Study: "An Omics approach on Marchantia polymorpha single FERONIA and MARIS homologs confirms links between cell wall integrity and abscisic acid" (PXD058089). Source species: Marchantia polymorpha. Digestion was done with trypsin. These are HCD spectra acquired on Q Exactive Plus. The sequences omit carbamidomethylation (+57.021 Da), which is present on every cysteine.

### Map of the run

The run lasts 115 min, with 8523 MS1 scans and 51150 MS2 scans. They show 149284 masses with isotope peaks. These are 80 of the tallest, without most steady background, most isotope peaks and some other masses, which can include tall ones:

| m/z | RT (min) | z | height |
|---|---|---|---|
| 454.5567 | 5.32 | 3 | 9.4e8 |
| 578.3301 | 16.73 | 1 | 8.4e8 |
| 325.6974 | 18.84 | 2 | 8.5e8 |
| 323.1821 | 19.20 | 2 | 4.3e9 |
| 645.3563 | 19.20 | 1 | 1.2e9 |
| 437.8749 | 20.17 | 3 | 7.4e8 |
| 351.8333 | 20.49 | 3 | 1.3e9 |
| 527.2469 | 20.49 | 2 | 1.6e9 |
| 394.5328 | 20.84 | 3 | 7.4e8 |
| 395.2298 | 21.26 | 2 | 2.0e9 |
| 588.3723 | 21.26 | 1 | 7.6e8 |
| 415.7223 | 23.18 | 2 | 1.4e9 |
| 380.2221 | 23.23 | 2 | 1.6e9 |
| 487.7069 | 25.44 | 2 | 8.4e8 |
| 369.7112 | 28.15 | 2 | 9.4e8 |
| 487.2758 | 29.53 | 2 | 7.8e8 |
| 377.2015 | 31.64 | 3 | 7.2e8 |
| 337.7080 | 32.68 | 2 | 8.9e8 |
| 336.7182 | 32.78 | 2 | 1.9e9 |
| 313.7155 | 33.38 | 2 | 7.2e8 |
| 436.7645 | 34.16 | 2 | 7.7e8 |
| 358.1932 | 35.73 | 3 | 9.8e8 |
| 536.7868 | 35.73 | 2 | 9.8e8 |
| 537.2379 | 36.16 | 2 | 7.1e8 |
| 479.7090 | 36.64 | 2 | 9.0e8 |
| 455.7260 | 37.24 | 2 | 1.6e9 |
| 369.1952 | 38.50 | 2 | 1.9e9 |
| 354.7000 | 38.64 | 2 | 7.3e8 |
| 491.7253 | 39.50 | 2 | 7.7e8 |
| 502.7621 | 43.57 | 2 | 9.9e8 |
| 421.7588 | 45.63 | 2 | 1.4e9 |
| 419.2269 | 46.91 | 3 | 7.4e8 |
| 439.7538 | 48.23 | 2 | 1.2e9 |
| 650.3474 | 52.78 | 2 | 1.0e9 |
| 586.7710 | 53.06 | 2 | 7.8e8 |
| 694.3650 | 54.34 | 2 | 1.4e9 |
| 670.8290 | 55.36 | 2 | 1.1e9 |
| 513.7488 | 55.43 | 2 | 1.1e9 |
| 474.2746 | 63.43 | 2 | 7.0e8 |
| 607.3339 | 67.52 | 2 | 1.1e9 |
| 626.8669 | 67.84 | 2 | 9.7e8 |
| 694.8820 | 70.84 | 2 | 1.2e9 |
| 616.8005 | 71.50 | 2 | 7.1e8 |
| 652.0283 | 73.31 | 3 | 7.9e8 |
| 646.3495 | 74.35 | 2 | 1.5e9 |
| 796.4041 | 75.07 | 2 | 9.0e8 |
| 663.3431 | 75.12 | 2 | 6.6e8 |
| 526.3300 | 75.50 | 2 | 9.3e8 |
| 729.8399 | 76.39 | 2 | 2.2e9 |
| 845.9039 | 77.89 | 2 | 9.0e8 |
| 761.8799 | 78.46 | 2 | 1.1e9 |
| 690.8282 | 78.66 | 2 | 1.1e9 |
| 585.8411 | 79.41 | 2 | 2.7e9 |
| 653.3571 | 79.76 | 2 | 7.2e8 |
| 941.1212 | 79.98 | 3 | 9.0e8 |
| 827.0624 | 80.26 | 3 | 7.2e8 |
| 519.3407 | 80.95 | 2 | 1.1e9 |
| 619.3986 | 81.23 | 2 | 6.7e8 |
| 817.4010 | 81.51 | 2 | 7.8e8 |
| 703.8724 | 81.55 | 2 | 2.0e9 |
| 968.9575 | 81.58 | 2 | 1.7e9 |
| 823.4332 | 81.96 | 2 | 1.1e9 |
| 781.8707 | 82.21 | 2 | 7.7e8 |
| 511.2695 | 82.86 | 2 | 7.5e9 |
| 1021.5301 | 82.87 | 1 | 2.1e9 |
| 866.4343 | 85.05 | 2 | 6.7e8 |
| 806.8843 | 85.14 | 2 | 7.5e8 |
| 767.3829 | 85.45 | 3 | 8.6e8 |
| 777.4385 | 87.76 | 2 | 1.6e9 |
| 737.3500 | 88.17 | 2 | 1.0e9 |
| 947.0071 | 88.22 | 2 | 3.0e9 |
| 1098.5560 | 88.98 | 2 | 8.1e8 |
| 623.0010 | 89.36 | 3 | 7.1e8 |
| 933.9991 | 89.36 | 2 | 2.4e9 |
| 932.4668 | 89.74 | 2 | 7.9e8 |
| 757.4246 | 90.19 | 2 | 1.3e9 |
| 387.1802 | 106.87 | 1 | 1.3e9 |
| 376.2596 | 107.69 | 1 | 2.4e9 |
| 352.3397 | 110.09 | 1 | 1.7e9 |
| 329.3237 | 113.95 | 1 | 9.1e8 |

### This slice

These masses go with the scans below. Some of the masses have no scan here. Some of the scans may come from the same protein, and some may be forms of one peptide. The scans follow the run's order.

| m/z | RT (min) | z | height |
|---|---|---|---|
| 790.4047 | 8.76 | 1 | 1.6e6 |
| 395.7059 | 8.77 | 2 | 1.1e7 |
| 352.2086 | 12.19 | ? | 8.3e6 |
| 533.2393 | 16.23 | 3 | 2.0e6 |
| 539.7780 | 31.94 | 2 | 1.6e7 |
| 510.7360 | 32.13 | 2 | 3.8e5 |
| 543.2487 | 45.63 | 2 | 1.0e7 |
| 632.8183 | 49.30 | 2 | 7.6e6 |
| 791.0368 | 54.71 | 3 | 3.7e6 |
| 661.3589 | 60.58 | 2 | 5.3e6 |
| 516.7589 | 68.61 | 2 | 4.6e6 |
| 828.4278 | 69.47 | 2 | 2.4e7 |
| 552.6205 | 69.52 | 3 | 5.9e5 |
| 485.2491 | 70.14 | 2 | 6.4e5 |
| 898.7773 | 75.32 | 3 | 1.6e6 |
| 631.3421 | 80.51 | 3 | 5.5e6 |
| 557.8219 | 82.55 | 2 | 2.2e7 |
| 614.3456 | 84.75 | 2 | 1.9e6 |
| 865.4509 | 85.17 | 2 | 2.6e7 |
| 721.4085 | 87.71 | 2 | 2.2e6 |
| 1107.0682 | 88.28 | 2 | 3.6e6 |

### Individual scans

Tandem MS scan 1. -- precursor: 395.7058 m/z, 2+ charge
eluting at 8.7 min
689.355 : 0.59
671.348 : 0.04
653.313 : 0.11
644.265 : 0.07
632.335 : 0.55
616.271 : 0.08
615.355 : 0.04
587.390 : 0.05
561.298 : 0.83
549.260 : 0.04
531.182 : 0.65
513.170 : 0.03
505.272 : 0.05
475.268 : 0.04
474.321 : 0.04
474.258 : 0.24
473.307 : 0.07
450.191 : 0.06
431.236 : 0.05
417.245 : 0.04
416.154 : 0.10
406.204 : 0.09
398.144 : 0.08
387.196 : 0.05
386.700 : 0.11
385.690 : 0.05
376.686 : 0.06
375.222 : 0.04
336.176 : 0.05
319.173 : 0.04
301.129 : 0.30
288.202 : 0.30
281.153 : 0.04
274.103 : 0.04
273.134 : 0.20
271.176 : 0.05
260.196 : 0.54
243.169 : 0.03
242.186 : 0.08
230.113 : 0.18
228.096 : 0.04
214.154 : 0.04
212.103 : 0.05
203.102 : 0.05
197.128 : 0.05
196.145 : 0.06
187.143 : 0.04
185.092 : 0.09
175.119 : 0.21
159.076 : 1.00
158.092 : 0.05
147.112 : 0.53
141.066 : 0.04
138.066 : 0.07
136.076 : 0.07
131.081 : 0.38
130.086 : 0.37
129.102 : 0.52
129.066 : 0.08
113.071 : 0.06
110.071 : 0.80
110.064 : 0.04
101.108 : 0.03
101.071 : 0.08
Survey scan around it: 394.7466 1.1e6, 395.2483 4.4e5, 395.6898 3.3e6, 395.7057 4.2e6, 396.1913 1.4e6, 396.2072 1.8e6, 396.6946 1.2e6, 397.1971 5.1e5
Proposed sequence: TGASGEIR
Estimated confidence: confident
Explained peaks: b2 159.076 | y5 561.298 | y7 689.355 | y6 632.335 | a2 131.081 | y2 288.202 | y1 175.119 | b3 230.113 | prec-H2O 2+ 386.700 | internal-GA 129.066 | internal-GA-CO 101.071 | b3-H2O 212.103 | y7-H2O 2+ 336.176 | y2-NH3 271.176 | prec-NH3 2+ 387.196 | y1-NH3 158.092 | y7-H2O 671.348 | internal-SGE 274.103 | b2-H2O 141.066 | y3 417.245 | y5 2+ 281.153

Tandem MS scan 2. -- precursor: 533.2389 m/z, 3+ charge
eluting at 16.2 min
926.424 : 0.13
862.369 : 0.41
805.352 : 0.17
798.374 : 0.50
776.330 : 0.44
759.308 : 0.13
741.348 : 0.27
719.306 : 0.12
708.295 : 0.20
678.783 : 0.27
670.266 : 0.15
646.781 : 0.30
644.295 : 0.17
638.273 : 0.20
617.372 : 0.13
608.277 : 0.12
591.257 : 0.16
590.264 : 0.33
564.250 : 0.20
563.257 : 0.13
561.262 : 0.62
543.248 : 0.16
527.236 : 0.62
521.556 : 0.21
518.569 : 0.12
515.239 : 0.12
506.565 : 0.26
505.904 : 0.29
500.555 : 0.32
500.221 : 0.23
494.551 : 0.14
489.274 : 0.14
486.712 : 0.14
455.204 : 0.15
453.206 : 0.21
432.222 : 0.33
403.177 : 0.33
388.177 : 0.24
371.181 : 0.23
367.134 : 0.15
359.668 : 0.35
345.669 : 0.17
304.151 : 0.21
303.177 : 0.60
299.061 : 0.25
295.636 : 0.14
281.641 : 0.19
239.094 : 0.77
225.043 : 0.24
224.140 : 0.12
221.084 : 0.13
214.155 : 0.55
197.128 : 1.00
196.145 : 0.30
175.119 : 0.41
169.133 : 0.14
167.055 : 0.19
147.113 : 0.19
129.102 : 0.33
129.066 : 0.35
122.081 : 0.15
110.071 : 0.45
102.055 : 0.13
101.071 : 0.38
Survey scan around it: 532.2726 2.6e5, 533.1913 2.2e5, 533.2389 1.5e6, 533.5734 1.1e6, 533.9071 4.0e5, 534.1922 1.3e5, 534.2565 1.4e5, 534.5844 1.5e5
Proposed sequence: QINDHQGPM[Oxidation]EEQR
Estimated confidence: confident
Explained peaks: prec-H2O 3+ 527.236 | y4 561.262 | y2 303.177 | a2 214.155 | y7-CH4SO 798.374 | H immonium 110.071 | b7-NH3 776.330 | y7 862.369 | y1 175.119 | a1 101.071 | b6-H2O 2+ 359.668 | y6 2+ 403.177 | y3 432.222 | b5-H2O 590.264 | y11-CH4SO 2+ 646.781 | y6-CH4SO 741.348 | y11 2+ 678.783 | b7-H2O 2+ 388.177 | y6-CH4SO 2+ 371.181 | b4-H2O 453.206 | y9 2+ 564.250 | y5 708.295 | y5-CH4SO 644.295 | y6 805.352 | y4-H2O 543.248 | b5-NH3 591.257 | y11-NH3 2+ 670.266 | internal-NDH 367.134 | b5-H2O 2+ 295.636 | y8-H2O 2+ 486.712 | E immonium 102.055 | b2-H2O 224.140 | b5 608.277 | b6-NH3 719.306

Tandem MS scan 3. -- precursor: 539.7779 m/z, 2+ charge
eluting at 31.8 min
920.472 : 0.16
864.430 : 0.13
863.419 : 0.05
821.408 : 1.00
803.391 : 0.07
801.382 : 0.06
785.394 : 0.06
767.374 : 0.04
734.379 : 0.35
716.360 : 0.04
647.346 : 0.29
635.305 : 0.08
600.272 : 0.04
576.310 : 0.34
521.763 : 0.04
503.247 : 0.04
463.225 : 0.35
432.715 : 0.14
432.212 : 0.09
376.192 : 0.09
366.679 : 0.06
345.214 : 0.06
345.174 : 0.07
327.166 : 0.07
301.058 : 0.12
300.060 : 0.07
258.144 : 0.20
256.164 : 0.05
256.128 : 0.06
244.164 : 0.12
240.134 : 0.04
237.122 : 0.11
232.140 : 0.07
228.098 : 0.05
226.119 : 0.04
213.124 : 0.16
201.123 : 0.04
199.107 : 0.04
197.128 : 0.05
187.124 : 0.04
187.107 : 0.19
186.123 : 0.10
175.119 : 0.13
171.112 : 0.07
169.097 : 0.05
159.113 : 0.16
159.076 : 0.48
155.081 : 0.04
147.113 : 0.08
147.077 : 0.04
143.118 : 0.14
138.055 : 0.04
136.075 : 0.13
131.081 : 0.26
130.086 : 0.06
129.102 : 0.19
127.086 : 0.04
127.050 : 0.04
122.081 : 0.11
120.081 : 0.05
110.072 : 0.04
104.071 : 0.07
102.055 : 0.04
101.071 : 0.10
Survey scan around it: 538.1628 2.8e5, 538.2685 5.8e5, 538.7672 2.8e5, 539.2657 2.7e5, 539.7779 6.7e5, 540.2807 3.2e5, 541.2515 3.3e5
Proposed sequence: SAVSSALSSNR
Estimated confidence: confident
Explained peaks: y8 821.408 | b2 159.076 | y4 463.225 | y7 734.379 | y5 576.310 | y6 647.346 | a2 131.081 | b3 258.144 | internal-VS 187.107 | internal-VS-CO 159.113 | y9 920.472 | internal-AV-CO 143.118 | y1 175.119 | b5 432.212 | y3 376.192 | b4-H2O 327.166 | y8-H2O 803.391 | b4 345.174 | internal-AV 171.112 | internal-VS-H2O 169.097 | internal-LS 201.123 | b3-H2O 240.134 | b6 503.247 | y7-H2O 716.360

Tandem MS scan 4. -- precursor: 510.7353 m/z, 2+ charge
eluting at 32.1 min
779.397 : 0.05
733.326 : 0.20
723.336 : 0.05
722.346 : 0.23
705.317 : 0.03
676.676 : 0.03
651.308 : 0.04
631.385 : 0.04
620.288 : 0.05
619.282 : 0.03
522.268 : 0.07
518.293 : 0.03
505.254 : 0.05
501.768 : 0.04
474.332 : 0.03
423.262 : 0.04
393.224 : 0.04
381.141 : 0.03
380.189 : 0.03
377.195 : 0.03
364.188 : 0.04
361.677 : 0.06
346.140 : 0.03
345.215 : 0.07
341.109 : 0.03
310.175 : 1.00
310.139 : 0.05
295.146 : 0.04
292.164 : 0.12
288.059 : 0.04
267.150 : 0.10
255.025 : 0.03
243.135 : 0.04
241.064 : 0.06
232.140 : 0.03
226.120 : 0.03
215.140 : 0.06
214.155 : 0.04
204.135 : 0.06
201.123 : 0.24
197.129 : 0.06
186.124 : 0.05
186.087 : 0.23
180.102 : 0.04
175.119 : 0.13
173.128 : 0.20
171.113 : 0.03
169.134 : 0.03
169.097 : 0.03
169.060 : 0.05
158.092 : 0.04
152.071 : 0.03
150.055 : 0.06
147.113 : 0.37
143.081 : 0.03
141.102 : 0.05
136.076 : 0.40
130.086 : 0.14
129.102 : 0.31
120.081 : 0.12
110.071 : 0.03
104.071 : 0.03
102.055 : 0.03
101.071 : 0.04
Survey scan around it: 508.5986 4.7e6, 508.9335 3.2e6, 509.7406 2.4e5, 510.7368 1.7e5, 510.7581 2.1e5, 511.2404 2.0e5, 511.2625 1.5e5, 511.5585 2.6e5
Proposed sequence: none found

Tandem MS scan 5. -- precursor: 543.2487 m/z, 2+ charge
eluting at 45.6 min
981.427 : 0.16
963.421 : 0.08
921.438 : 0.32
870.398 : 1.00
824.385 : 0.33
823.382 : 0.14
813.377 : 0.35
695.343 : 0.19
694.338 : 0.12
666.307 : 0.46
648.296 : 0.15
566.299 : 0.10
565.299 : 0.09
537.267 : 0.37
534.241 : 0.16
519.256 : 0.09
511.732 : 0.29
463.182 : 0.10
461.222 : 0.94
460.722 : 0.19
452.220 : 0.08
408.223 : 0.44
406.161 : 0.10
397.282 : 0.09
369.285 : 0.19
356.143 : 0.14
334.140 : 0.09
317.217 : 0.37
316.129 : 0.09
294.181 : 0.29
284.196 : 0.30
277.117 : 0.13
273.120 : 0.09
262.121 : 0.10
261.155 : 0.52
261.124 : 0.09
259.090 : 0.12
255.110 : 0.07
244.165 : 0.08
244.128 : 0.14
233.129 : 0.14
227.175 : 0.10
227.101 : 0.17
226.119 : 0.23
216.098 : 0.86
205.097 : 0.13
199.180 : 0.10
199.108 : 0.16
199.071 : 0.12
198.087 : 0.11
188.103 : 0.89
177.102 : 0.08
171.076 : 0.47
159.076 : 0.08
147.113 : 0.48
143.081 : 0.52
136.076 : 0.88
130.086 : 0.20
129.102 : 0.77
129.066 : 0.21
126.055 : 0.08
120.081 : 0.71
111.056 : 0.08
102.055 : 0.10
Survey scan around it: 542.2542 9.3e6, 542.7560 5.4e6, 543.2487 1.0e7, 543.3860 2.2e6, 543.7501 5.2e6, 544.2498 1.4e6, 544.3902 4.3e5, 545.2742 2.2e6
Proposed sequence: NTGFEEFNK
Estimated confidence: confident
Explained peaks: y7 870.398 | a2 188.103 | b2 216.098 | y1-H2O 129.102 | F immonium 120.081 | y2 261.155 | y1 147.113 | y5 666.307 | y3 408.223 | y4 537.267 | y6 813.377 | y1-NH3 130.086 | prec-H2O 2+ 534.241 | y5-H2O 648.296 | y2-NH3 244.128 | internal-FE 277.117 | internal-GF 205.097 | internal-EE 259.090 | b2-NH3 199.071 | b2-H2O 198.087 | E immonium 102.055 | internal-GFEE 463.182 | internal-FN 262.121 | internal-FEE 406.161 | internal-GFE 334.140 | b3 273.120 | y4-H2O 519.256 | internal-GFE-H2O 316.129 | internal-TG 159.076 | internal-GF-CO 177.102 | b3-H2O 255.110

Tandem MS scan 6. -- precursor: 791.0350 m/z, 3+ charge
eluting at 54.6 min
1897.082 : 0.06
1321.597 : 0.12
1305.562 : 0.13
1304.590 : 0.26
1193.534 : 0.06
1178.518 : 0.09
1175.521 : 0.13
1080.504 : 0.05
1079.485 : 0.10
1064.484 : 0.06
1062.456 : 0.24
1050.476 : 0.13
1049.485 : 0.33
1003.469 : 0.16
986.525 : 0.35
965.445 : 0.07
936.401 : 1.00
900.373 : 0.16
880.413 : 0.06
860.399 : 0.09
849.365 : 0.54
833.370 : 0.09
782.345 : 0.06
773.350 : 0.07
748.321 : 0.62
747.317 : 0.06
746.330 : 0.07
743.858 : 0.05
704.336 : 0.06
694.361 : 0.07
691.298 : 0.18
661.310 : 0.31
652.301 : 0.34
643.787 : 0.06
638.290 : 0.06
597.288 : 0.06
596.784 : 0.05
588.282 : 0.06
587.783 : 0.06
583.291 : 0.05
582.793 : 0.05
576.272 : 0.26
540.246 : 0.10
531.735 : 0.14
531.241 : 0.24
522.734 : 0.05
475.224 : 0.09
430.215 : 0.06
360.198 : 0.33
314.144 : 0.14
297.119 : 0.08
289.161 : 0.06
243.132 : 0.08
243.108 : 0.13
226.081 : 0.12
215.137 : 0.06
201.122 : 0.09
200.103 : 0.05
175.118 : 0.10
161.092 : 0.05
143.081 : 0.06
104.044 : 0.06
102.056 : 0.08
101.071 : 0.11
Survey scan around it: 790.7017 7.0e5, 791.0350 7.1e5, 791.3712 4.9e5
Proposed sequence: QNAQGQHISDLEISTGDTDAGGR isolated at M+1
Estimated confidence: confident
Explained peaks: y10 936.401 | y8 748.321 | y9 849.365 | b12-H2O 2+ 652.301 | y4 360.198 | y11 1049.485 | b12 2+ 661.310 | y6 576.272 | b12-NH3 1304.590 | b10-NH3 1062.456 | b10-H2O 2+ 531.241 | y7 691.298 | b3 314.144 | b10-NH3 2+ 531.735 | b2 243.108 | b12 1321.597 | b2-NH3 226.081 | a1 101.071 | y1 175.118 | b10 1079.485 | b10 2+ 540.246 | b8-NH3 860.399 | internal-IS 201.122 | y12 1178.518 | y5 475.224 | b3-NH3 297.119 | E immonium 102.056 | internal-LE 243.132 | b7-H2O 746.330 | b11-NH3 2+ 588.282 | b8-H2O 2+ 430.215 | b11-H2O 2+ 587.783 | b11 2+ 13C 597.288 | b7-NH3 747.317 | y3 289.161 | y21 2+ 1064.484 | internal-LE-CO 215.137 | b11 2+ 596.784 | internal-AQ 200.103

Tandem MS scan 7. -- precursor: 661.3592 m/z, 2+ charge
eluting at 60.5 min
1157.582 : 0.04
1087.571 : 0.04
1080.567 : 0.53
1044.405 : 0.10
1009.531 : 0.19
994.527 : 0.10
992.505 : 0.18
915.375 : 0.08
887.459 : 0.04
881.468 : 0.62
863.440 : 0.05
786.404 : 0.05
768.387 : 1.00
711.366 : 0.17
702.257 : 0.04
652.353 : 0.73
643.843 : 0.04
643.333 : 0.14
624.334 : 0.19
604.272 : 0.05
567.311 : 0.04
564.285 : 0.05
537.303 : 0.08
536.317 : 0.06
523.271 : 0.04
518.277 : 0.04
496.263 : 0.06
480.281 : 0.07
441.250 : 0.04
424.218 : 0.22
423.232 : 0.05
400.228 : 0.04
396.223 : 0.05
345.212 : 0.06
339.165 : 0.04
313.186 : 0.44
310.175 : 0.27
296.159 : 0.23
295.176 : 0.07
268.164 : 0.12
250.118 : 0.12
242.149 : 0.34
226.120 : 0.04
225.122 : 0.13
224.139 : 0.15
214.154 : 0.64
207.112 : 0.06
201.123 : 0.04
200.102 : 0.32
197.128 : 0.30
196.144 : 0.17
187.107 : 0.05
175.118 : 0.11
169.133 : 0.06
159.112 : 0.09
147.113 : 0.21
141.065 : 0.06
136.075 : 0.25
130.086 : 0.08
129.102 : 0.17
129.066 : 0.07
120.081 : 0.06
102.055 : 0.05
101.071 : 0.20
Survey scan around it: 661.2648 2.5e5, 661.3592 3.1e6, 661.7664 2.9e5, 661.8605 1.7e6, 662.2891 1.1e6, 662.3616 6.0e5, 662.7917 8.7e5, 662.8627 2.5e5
Proposed sequence: QLAQLGSGSGLYK
Estimated confidence: confident
Explained peaks: y8 768.387 | prec-H2O 2+ 652.353 | a2 214.154 | y9 881.468 | y11 1080.567 | b3 313.186 | b2 242.149 | internal-AQ 200.102 | y2 310.175 | Y immonium 136.075 | b3-NH3 296.159 | b4-NH3 424.218 | y1 147.113 | a1 101.071 | y6 624.334 | y10 1009.531 | y10-NH3 992.505 | y7 711.366 | y1-H2O 129.102 | b2-H2O 224.139 | b2-NH3 225.122 | b11-H2O 994.527 | y1-NH3 130.086 | b5-NH3 537.303 | b3-H2O 295.176 | y4 480.281 | y10-H2O 2+ 496.263 | b5-H2O 536.317 | b4-H2O 423.232 | b12-H2O 1157.582 | y5 567.311

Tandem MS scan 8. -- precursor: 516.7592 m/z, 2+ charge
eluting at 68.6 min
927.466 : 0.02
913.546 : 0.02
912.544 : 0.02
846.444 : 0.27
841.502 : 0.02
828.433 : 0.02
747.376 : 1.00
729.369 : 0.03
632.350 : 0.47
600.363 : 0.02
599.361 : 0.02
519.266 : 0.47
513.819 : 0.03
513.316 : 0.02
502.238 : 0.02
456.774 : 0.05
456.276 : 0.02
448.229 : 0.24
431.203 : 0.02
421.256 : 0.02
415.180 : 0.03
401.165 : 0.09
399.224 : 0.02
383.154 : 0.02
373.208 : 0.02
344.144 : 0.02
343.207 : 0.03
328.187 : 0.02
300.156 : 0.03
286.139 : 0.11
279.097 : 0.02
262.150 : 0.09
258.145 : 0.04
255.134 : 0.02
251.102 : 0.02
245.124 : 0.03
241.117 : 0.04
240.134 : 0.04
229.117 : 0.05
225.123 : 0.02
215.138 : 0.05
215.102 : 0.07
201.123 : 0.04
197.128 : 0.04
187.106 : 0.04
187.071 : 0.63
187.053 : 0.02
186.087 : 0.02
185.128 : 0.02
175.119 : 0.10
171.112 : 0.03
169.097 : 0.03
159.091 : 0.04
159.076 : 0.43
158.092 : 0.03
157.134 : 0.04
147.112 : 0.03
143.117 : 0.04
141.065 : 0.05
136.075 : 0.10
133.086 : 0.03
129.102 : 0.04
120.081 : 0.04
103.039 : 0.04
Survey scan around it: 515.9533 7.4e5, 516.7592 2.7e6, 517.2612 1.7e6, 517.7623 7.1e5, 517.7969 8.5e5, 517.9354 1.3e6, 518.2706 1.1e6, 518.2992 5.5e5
Proposed sequence: DAVDLAWSR
Estimated confidence: confident
Explained peaks: y6 747.376 | b2 187.071 | y4 519.266 | y5 632.350 | a2 159.076 | y7 846.444 | y3 448.229 | b3 286.139 | y1 175.119 | y2 262.150 | b4 401.165 | internal-VD 215.102 | internal-DL 229.117 | internal-DL-CO 201.123 | internal-VD-CO 187.106 | a3 258.145 | internal-LA-CO 157.134 | internal-AV-CO 143.117 | W immonium 159.091 | internal-DLA 300.156 | y2-NH3 245.124 | y1-NH3 158.092 | internal-AV 171.112 | y6-H2O 729.369 | internal-VDL 328.187 | internal-LA 185.128 | y3-NH3 431.203 | internal-AVDL 399.224 | y7-H2O 828.433 | b4-H2O 383.154 | y4-NH3 502.238

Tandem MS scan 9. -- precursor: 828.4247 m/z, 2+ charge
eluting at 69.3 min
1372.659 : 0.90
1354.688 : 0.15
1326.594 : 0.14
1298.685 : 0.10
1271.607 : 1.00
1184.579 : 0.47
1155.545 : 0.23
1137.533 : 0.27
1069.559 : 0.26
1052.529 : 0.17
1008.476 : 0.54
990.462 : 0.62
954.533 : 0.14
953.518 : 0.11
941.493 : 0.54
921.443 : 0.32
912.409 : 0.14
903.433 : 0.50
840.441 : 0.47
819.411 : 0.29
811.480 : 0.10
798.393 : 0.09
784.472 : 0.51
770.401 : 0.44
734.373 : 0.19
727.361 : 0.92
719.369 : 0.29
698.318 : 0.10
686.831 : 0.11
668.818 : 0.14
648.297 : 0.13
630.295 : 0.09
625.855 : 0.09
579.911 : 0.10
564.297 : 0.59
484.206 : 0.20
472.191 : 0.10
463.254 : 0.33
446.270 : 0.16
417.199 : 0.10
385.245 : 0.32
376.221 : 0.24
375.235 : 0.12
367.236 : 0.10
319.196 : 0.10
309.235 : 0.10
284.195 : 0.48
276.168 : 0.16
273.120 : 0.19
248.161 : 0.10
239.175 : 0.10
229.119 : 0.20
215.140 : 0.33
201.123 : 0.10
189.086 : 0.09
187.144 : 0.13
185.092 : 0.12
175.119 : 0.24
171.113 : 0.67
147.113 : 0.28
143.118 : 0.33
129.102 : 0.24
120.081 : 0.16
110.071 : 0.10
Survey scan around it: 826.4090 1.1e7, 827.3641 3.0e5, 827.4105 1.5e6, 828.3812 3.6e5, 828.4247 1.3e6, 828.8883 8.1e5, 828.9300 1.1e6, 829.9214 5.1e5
Proposed sequence: GLLTSDQTLYTSGATK
Estimated confidence: confident
Explained peaks: y12 1271.607 | y7 727.361 | y13 1372.659 | b2 171.113 | y6 564.297 | y9 941.493 | b3 284.195 | y8 840.441 | y11 1184.579 | a2 143.118 | internal-LT 215.140 | y5 463.254 | b4 385.245 | prec-H2O 2+ 819.411 | y1 147.113 | y10 1069.559 | y4 376.221 | y1-H2O 129.102 | y14-H2O 2+ 734.373 | y10-NH3 1052.529 | internal-LT-CO 187.144 | y13 2+ 686.831 | internal-LTSD 417.199 | y2 248.161 | b4-H2O 367.236 | y3 319.196 | b8-H2O 798.393 | internal-TS 189.086

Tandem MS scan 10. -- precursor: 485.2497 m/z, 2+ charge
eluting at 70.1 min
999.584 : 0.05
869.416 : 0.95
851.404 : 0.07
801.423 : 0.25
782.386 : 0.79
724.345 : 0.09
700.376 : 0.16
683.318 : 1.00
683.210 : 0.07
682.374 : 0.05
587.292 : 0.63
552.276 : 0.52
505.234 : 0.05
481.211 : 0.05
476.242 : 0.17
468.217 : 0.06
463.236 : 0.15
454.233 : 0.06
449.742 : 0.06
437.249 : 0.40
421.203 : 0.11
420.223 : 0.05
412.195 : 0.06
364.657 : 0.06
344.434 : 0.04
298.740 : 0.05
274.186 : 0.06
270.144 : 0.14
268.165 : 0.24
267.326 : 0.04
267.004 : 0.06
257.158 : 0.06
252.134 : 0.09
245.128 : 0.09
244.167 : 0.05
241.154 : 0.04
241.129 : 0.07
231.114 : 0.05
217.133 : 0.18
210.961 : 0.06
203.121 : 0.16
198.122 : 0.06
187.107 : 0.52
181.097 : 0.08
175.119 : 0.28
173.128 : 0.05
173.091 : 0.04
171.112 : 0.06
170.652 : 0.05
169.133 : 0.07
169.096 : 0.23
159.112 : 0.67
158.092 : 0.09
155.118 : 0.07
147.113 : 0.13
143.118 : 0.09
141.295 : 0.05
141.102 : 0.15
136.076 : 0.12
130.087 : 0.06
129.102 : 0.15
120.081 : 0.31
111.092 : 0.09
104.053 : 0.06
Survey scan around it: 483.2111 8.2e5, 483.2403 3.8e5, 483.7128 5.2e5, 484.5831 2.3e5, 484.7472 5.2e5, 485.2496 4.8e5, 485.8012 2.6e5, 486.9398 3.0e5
Proposed sequence: VSVMDYVR isolated at M+1
Estimated confidence: confident
Explained peaks: y5 683.318 | y7 869.416 | y6 782.386 | a2 159.112 | y4 552.276 | b2 187.107 | y3 437.249 | y1 175.119 | b3-H2O 268.165 | b2-H2O 169.096 | internal-VM-CO 203.121 | Y immonium 136.076 | y1-NH3 158.092 | y7-H2O 851.404 | M immonium 104.053 | y2 274.186 | y2-NH3 257.158 | internal-VM 231.114 | y3-NH3 420.223

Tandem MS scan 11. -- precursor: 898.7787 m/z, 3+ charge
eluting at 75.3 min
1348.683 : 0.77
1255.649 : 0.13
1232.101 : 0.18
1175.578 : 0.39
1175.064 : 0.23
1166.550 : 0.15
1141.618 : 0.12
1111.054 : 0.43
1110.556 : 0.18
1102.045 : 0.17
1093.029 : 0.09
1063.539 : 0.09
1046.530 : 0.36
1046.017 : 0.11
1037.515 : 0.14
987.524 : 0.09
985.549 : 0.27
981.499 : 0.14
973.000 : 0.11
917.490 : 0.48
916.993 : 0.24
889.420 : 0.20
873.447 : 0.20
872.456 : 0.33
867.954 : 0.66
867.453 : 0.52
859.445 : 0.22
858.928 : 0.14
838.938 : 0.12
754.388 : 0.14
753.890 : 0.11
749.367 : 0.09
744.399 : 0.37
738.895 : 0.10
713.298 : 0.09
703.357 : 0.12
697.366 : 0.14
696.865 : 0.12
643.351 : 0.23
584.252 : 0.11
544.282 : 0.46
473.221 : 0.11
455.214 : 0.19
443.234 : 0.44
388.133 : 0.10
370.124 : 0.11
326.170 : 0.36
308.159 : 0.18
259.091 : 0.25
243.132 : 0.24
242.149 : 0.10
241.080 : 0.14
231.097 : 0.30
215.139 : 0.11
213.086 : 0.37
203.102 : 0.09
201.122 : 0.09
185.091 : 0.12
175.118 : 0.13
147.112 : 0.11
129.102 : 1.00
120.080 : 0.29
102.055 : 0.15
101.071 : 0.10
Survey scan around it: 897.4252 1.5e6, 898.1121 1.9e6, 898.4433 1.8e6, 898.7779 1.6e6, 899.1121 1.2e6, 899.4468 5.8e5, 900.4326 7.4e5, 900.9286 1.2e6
Proposed sequence: ETIEEEEVGAVNHNGVIQTVTPNGR isolated at M+2
Estimated confidence: confident
Explained peaks: y17 2+ 13C 867.954 | y17 2+ 867.453 | y18 2+ 13C 917.490 | y5 544.282 | y4 443.234 | y21 2+ 13C 1111.054 | y7 744.399 | b2-H2O 213.086 | b3-H2O 326.170 | y8 872.456 | b2 231.097 | y9 985.549 | internal-EE 259.091 | internal-IE 243.132 | y18 2+ 916.993 | y6 643.351 | y22 2+ 1175.064 | b4-H2O 455.214 | y21 2+ 1110.556 | y21-NH3 2+ 1102.045 | a1 102.055 | y22-NH3 2+ 1166.550 | y19 2+ 981.499 | internal-EE-H2O 241.080 | y20-NH3 2+ 1037.515 | y14 2+ 13C 754.388 | y17-NH3 2+ 858.928 | y13 2+ 13C 697.366 | y1 175.118 | y16 2+ 838.938 | y11 1141.618 | y13 2+ 696.865 | b4 473.221 | y19-NH3 2+ 973.000 | internal-TI 215.139 | y14 2+ 753.890 | b5-H2O 584.252 | internal-EEE-H2O 370.124 | y20 2+ 1046.017 | internal-IQ 242.149 | Q immonium 101.071 | internal-EEE 388.133 | a2 203.102 | internal-TV 201.122 | b6-H2O 713.298

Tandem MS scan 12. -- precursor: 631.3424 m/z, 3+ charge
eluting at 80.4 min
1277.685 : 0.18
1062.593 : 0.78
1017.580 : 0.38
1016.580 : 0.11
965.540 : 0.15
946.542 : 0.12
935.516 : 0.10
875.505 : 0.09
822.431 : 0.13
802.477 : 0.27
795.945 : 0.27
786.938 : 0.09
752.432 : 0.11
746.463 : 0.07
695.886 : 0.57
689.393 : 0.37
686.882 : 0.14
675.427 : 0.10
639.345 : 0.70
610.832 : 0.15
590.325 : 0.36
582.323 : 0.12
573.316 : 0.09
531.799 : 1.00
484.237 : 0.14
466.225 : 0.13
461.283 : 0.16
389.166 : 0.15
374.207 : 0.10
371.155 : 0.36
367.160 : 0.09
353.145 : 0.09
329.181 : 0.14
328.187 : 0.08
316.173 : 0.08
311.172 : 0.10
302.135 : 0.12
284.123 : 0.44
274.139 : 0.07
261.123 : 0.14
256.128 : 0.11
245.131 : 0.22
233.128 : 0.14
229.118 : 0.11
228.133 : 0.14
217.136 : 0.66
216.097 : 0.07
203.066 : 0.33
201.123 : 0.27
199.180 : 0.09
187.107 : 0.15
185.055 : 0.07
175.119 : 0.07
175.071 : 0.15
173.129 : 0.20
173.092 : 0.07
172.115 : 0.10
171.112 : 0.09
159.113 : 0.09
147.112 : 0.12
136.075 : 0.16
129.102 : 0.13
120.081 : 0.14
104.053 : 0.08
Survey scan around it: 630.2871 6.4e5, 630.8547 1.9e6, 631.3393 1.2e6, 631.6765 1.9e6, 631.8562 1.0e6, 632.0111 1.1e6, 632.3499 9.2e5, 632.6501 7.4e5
Proposed sequence: DSVSLLGGTPYLVETGRK
Estimated confidence: confident
Explained peaks: y9 2+ 531.799 | y9 1062.593 | y12 2+ 639.345 | y13 2+ 695.886 | b3-H2O 284.123 | y6 689.393 | b4-H2O 371.155 | y5 590.325 | b2 203.066 | internal-SL 201.123 | y15 2+ 795.945 | y7 802.477 | internal-SL-CO 173.129 | y12 1277.685 | y4 461.283 | Y immonium 136.075 | internal-SV 187.107 | y8 965.540 | y11 2+ 610.832 | a2 175.071 | b4 389.166 | internal-PY 261.123 | internal-LGGT 329.181 | internal-PY-CO 233.128 | internal-LGG 228.133 | y13-H2O 2+ 686.882 | b5-H2O 484.237 | y1-H2O 129.102 | y10 2+ 582.323 | y1 147.112 | b3 302.135 | internal-GTP 256.128 | y14 2+ 752.432 | internal-VE 229.118 | internal-PYL 374.207 | internal-SV-CO 159.113 | y15-H2O 2+ 786.938 | y10-H2O 2+ 573.316 | internal-LG 171.112 | b2-H2O 185.055 | internal-GGT 216.097 | a3 274.139

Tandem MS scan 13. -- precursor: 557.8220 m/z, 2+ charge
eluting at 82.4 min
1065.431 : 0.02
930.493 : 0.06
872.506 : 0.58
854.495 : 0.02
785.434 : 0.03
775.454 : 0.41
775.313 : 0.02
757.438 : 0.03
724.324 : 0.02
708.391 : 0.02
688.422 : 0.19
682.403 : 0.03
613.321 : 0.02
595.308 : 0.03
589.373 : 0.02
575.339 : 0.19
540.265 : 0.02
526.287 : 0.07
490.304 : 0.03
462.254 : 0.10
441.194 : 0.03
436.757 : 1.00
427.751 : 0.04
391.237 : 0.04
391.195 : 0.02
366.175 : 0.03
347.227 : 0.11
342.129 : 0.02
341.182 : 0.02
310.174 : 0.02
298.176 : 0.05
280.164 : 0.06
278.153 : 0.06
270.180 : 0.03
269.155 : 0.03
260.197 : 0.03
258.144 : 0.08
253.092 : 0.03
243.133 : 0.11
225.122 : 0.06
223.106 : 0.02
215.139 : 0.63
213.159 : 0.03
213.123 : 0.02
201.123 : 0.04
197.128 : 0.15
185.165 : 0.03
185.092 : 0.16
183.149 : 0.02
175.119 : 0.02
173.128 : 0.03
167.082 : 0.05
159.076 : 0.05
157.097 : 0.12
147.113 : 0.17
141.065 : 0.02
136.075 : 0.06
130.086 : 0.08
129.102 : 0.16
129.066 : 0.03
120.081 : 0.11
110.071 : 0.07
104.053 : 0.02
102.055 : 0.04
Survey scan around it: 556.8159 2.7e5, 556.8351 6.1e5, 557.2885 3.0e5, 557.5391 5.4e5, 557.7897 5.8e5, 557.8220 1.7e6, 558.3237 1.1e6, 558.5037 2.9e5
Proposed sequence: ELPSIIDSLK
Estimated confidence: confident
Explained peaks: y8 2+ 436.757 | a2 215.139 | y8 872.506 | y7 775.454 | y5 575.339 | y6 688.422 | y1 147.113 | y1-H2O 129.102 | internal-PS 185.092 | internal-PS-CO 157.097 | y3 347.227 | b2 243.133 | y4 462.254 | y1-NH3 130.086 | internal-PSIID 526.287 | b2-H2O 225.122 | internal-LPS-H2O 280.164 | internal-LPS 298.176 | internal-PS-H2O 167.082 | y8-H2O 2+ 427.751 | a1 102.055 | internal-SI 201.123 | y7-H2O 757.438 | y2 260.197 | internal-SI-CO 173.128 | internal-PSIIDS 613.321 | y8-H2O 854.495

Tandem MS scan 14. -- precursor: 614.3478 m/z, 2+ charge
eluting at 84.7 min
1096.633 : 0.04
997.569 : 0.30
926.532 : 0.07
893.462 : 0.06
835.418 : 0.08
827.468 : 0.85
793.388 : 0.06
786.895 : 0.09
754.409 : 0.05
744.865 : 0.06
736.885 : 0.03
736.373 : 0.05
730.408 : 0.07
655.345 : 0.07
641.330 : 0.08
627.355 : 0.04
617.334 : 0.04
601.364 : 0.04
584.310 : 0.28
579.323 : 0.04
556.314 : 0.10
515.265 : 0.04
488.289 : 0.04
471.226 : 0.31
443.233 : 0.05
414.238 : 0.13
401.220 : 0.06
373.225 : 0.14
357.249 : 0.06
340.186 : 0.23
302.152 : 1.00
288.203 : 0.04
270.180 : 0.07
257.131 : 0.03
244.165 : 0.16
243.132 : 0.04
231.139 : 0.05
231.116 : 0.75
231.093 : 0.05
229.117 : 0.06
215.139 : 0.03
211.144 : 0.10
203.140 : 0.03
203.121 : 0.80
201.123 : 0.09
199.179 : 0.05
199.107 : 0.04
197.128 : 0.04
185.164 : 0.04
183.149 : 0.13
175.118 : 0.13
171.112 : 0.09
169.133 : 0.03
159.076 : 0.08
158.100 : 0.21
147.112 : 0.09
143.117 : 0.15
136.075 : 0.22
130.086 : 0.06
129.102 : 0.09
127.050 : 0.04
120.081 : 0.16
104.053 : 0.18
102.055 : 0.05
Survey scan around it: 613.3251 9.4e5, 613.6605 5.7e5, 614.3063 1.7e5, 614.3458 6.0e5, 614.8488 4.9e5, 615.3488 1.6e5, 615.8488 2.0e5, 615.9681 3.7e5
Proposed sequence: MVAVPIEMLPK
Estimated confidence: confident
Explained peaks: b3 302.152 | y7 827.468 | a2 203.121 | b2 231.116 | internal-PIEM 471.226 | y9 997.569 | internal-PIEML 584.310 | internal-PIE 340.186 | M immonium 104.053 | y2 244.165 | internal-VA-CO 143.117 | a4 373.225 | y7 2+ 414.238 | internal-PI-CO 183.149 | internal-PI 211.144 | y1-H2O 129.102 | internal-VA 171.112 | y1 147.112 | y8 926.532 | internal-VAV 270.180 | y6 730.408 | b4 401.220 | y1-NH3 130.086 | y3 357.249 | E immonium 102.055 | y5 617.334 | y10 1096.633 | internal-IE 243.132 | y4 488.289 | internal-VP 197.128 | internal-IE-CO 215.139 | internal-VP-CO 169.133

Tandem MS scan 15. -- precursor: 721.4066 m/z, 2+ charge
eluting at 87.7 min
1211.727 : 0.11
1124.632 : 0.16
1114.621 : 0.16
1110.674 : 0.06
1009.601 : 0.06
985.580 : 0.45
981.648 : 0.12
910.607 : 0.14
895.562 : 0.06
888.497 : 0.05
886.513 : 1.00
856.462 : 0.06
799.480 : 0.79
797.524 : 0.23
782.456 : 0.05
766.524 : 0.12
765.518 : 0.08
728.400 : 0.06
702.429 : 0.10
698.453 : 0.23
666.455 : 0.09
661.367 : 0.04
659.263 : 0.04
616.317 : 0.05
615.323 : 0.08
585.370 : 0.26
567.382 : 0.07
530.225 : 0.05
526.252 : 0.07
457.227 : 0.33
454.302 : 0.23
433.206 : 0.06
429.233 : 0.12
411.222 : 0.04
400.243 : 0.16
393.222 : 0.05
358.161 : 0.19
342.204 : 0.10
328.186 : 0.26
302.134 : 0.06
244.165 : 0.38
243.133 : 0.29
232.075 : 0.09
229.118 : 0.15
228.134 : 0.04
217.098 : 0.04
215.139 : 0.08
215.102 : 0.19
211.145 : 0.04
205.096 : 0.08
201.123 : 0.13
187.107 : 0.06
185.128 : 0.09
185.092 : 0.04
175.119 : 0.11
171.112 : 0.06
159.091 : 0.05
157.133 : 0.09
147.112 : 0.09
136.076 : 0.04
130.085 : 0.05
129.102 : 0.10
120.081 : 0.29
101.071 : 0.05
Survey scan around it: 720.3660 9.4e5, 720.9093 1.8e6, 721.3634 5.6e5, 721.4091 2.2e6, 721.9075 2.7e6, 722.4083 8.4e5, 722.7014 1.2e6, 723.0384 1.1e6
Proposed sequence: VDLEVSPPLVAFR
Estimated confidence: confident
Explained peaks: y8 886.513 | y7 799.480 | y9 985.580 | b4 457.227 | F immonium 120.081 | internal-LE 243.133 | b3 328.186 | internal-DLE 358.161 | b2 215.102 | y10 1114.621 | y7 2+ 400.243 | internal-DL 229.118 | internal-DL-CO 201.123 | a4 429.233 | y1 175.119 | y6 702.429 | internal-LEV 342.204 | internal-LE-CO 215.139 | a2 187.107 | internal-VA 171.112 | y7-NH3 782.456 | y3 393.222 | internal-PL 211.145 | internal-SP 185.092

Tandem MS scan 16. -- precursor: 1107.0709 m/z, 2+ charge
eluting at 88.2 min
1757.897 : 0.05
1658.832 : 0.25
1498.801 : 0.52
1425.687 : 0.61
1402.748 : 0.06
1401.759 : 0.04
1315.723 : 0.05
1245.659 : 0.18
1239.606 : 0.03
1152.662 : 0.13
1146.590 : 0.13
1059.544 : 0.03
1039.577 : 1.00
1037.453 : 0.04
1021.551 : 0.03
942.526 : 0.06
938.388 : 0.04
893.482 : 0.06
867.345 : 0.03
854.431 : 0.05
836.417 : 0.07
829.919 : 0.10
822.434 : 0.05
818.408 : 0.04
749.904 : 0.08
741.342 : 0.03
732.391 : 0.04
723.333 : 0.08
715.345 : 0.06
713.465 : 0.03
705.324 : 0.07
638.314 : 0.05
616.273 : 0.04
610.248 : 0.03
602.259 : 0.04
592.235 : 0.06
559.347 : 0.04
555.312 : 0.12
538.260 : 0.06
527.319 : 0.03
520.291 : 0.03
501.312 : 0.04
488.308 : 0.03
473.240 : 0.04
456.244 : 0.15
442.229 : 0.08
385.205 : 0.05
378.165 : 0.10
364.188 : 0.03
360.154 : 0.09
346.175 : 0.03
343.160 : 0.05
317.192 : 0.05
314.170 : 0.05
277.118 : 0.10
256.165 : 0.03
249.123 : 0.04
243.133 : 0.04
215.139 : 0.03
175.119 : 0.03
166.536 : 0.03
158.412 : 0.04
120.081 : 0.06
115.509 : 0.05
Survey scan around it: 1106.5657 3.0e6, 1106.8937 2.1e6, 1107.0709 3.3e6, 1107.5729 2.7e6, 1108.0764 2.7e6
Proposed sequence: AAIEAVCPGVVSCADIVAIAAR
Estimated confidence: confident
Explained peaks: y15 1498.801 | y16 1658.832 | y12 1245.659 | b5 456.244 | y11 1146.590 | b6 555.312 | y16 2+ 829.919 | y15 2+ 749.904 | b7 715.345 | y17 1757.897 | y3 317.192 | b4 385.205 | internal-AIE 314.170 | y14 1401.759 | y5 501.312 | b3 256.165 | y7 713.465 | a6 527.319 | y1 175.119

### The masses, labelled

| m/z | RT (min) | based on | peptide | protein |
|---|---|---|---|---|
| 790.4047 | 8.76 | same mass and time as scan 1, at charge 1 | TGASGEIR | Peroxidase (A0A176WDZ9) |
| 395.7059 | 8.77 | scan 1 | TGASGEIR | Peroxidase (A0A176WDZ9) |
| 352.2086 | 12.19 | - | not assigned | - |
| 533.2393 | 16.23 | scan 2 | QINDHQGPM[Oxidation]EEQR | GOLD domain-containing protein (A0AAF6BU73) |
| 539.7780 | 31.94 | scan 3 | SAVSSALSSNR | Peroxidase (A0A176WDZ9) |
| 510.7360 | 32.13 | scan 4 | not assigned | - |
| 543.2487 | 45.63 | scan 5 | NTGFEEFNK | Dienelactone hydrolase domain-containing protein (A0A176VGA9) |
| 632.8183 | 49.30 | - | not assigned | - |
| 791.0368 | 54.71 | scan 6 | QNAQGQHISDLEISTGDTDAGGR isolated at M+1 | Elongation factor-like 1 (A0AAF6BGG5) |
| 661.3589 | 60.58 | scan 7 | QLAQLGSGSGLYK | GOLD domain-containing protein (A0AAF6BU73) |
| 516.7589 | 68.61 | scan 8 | DAVDLAWSR | Dienelactone hydrolase domain-containing protein (A0A176VGA9) |
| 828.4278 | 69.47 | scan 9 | GLLTSDQTLYTSGATK | Peroxidase (A0A176WDZ9) |
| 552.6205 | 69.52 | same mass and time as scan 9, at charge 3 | GLLTSDQTLYTSGATK | Peroxidase (A0A176WDZ9) |
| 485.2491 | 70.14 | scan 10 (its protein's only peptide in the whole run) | VSVMDYVR isolated at M+1 | dihydropyrimidinase (A0AAF6BGB7) (rests on one peptide) |
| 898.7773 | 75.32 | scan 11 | ETIEEEEVGAVNHNGVIQTVTPNGR isolated at M+2 | Elongation factor-like 1 (A0AAF6BGG5) |
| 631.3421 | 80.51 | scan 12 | DSVSLLGGTPYLVETGRK | Peroxidase (A0A176WDZ9) |
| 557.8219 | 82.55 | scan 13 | ELPSIIDSLK | GOLD domain-containing protein (A0AAF6BU73) |
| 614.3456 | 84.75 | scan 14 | MVAVPIEMLPK | Elongation factor-like 1 (A0AAF6BGG5) |
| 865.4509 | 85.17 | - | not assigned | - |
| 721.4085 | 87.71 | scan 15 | VDLEVSPPLVAFR | Elongation factor-like 1 (A0AAF6BGG5) |
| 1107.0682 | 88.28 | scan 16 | AAIEAVCPGVVSCADIVAIAAR | Peroxidase (A0A176WDZ9) |

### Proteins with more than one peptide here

- Scans 1, 3, 9, 12 and 16: 5 peptides of Peroxidase (AXG93_4510s1230, A0A176WDZ9). These scans cover residues 56-66, 117-156, 267-282 and 311-318 of its 325 residues.
- Scans 2, 7 and 13: 3 peptides of GOLD domain-containing protein (Mp_6g20520, A0AAF6BU73). These scans cover residues 30-39, 194-206 and 225-237 of its 441 residues.
- Scans 5 and 8: 2 peptides of Dienelactone hydrolase domain-containing protein (AXG93_1130s1530, A0A176VGA9). These scans cover residues 264-281 of its 292 residues.
- Scans 6, 11, 14 and 15: 4 peptides of Elongation factor-like 1 (Mp_5g09030, A0AAF6BGG5). These scans cover residues 399-432 and 597-634 of its 1041 residues.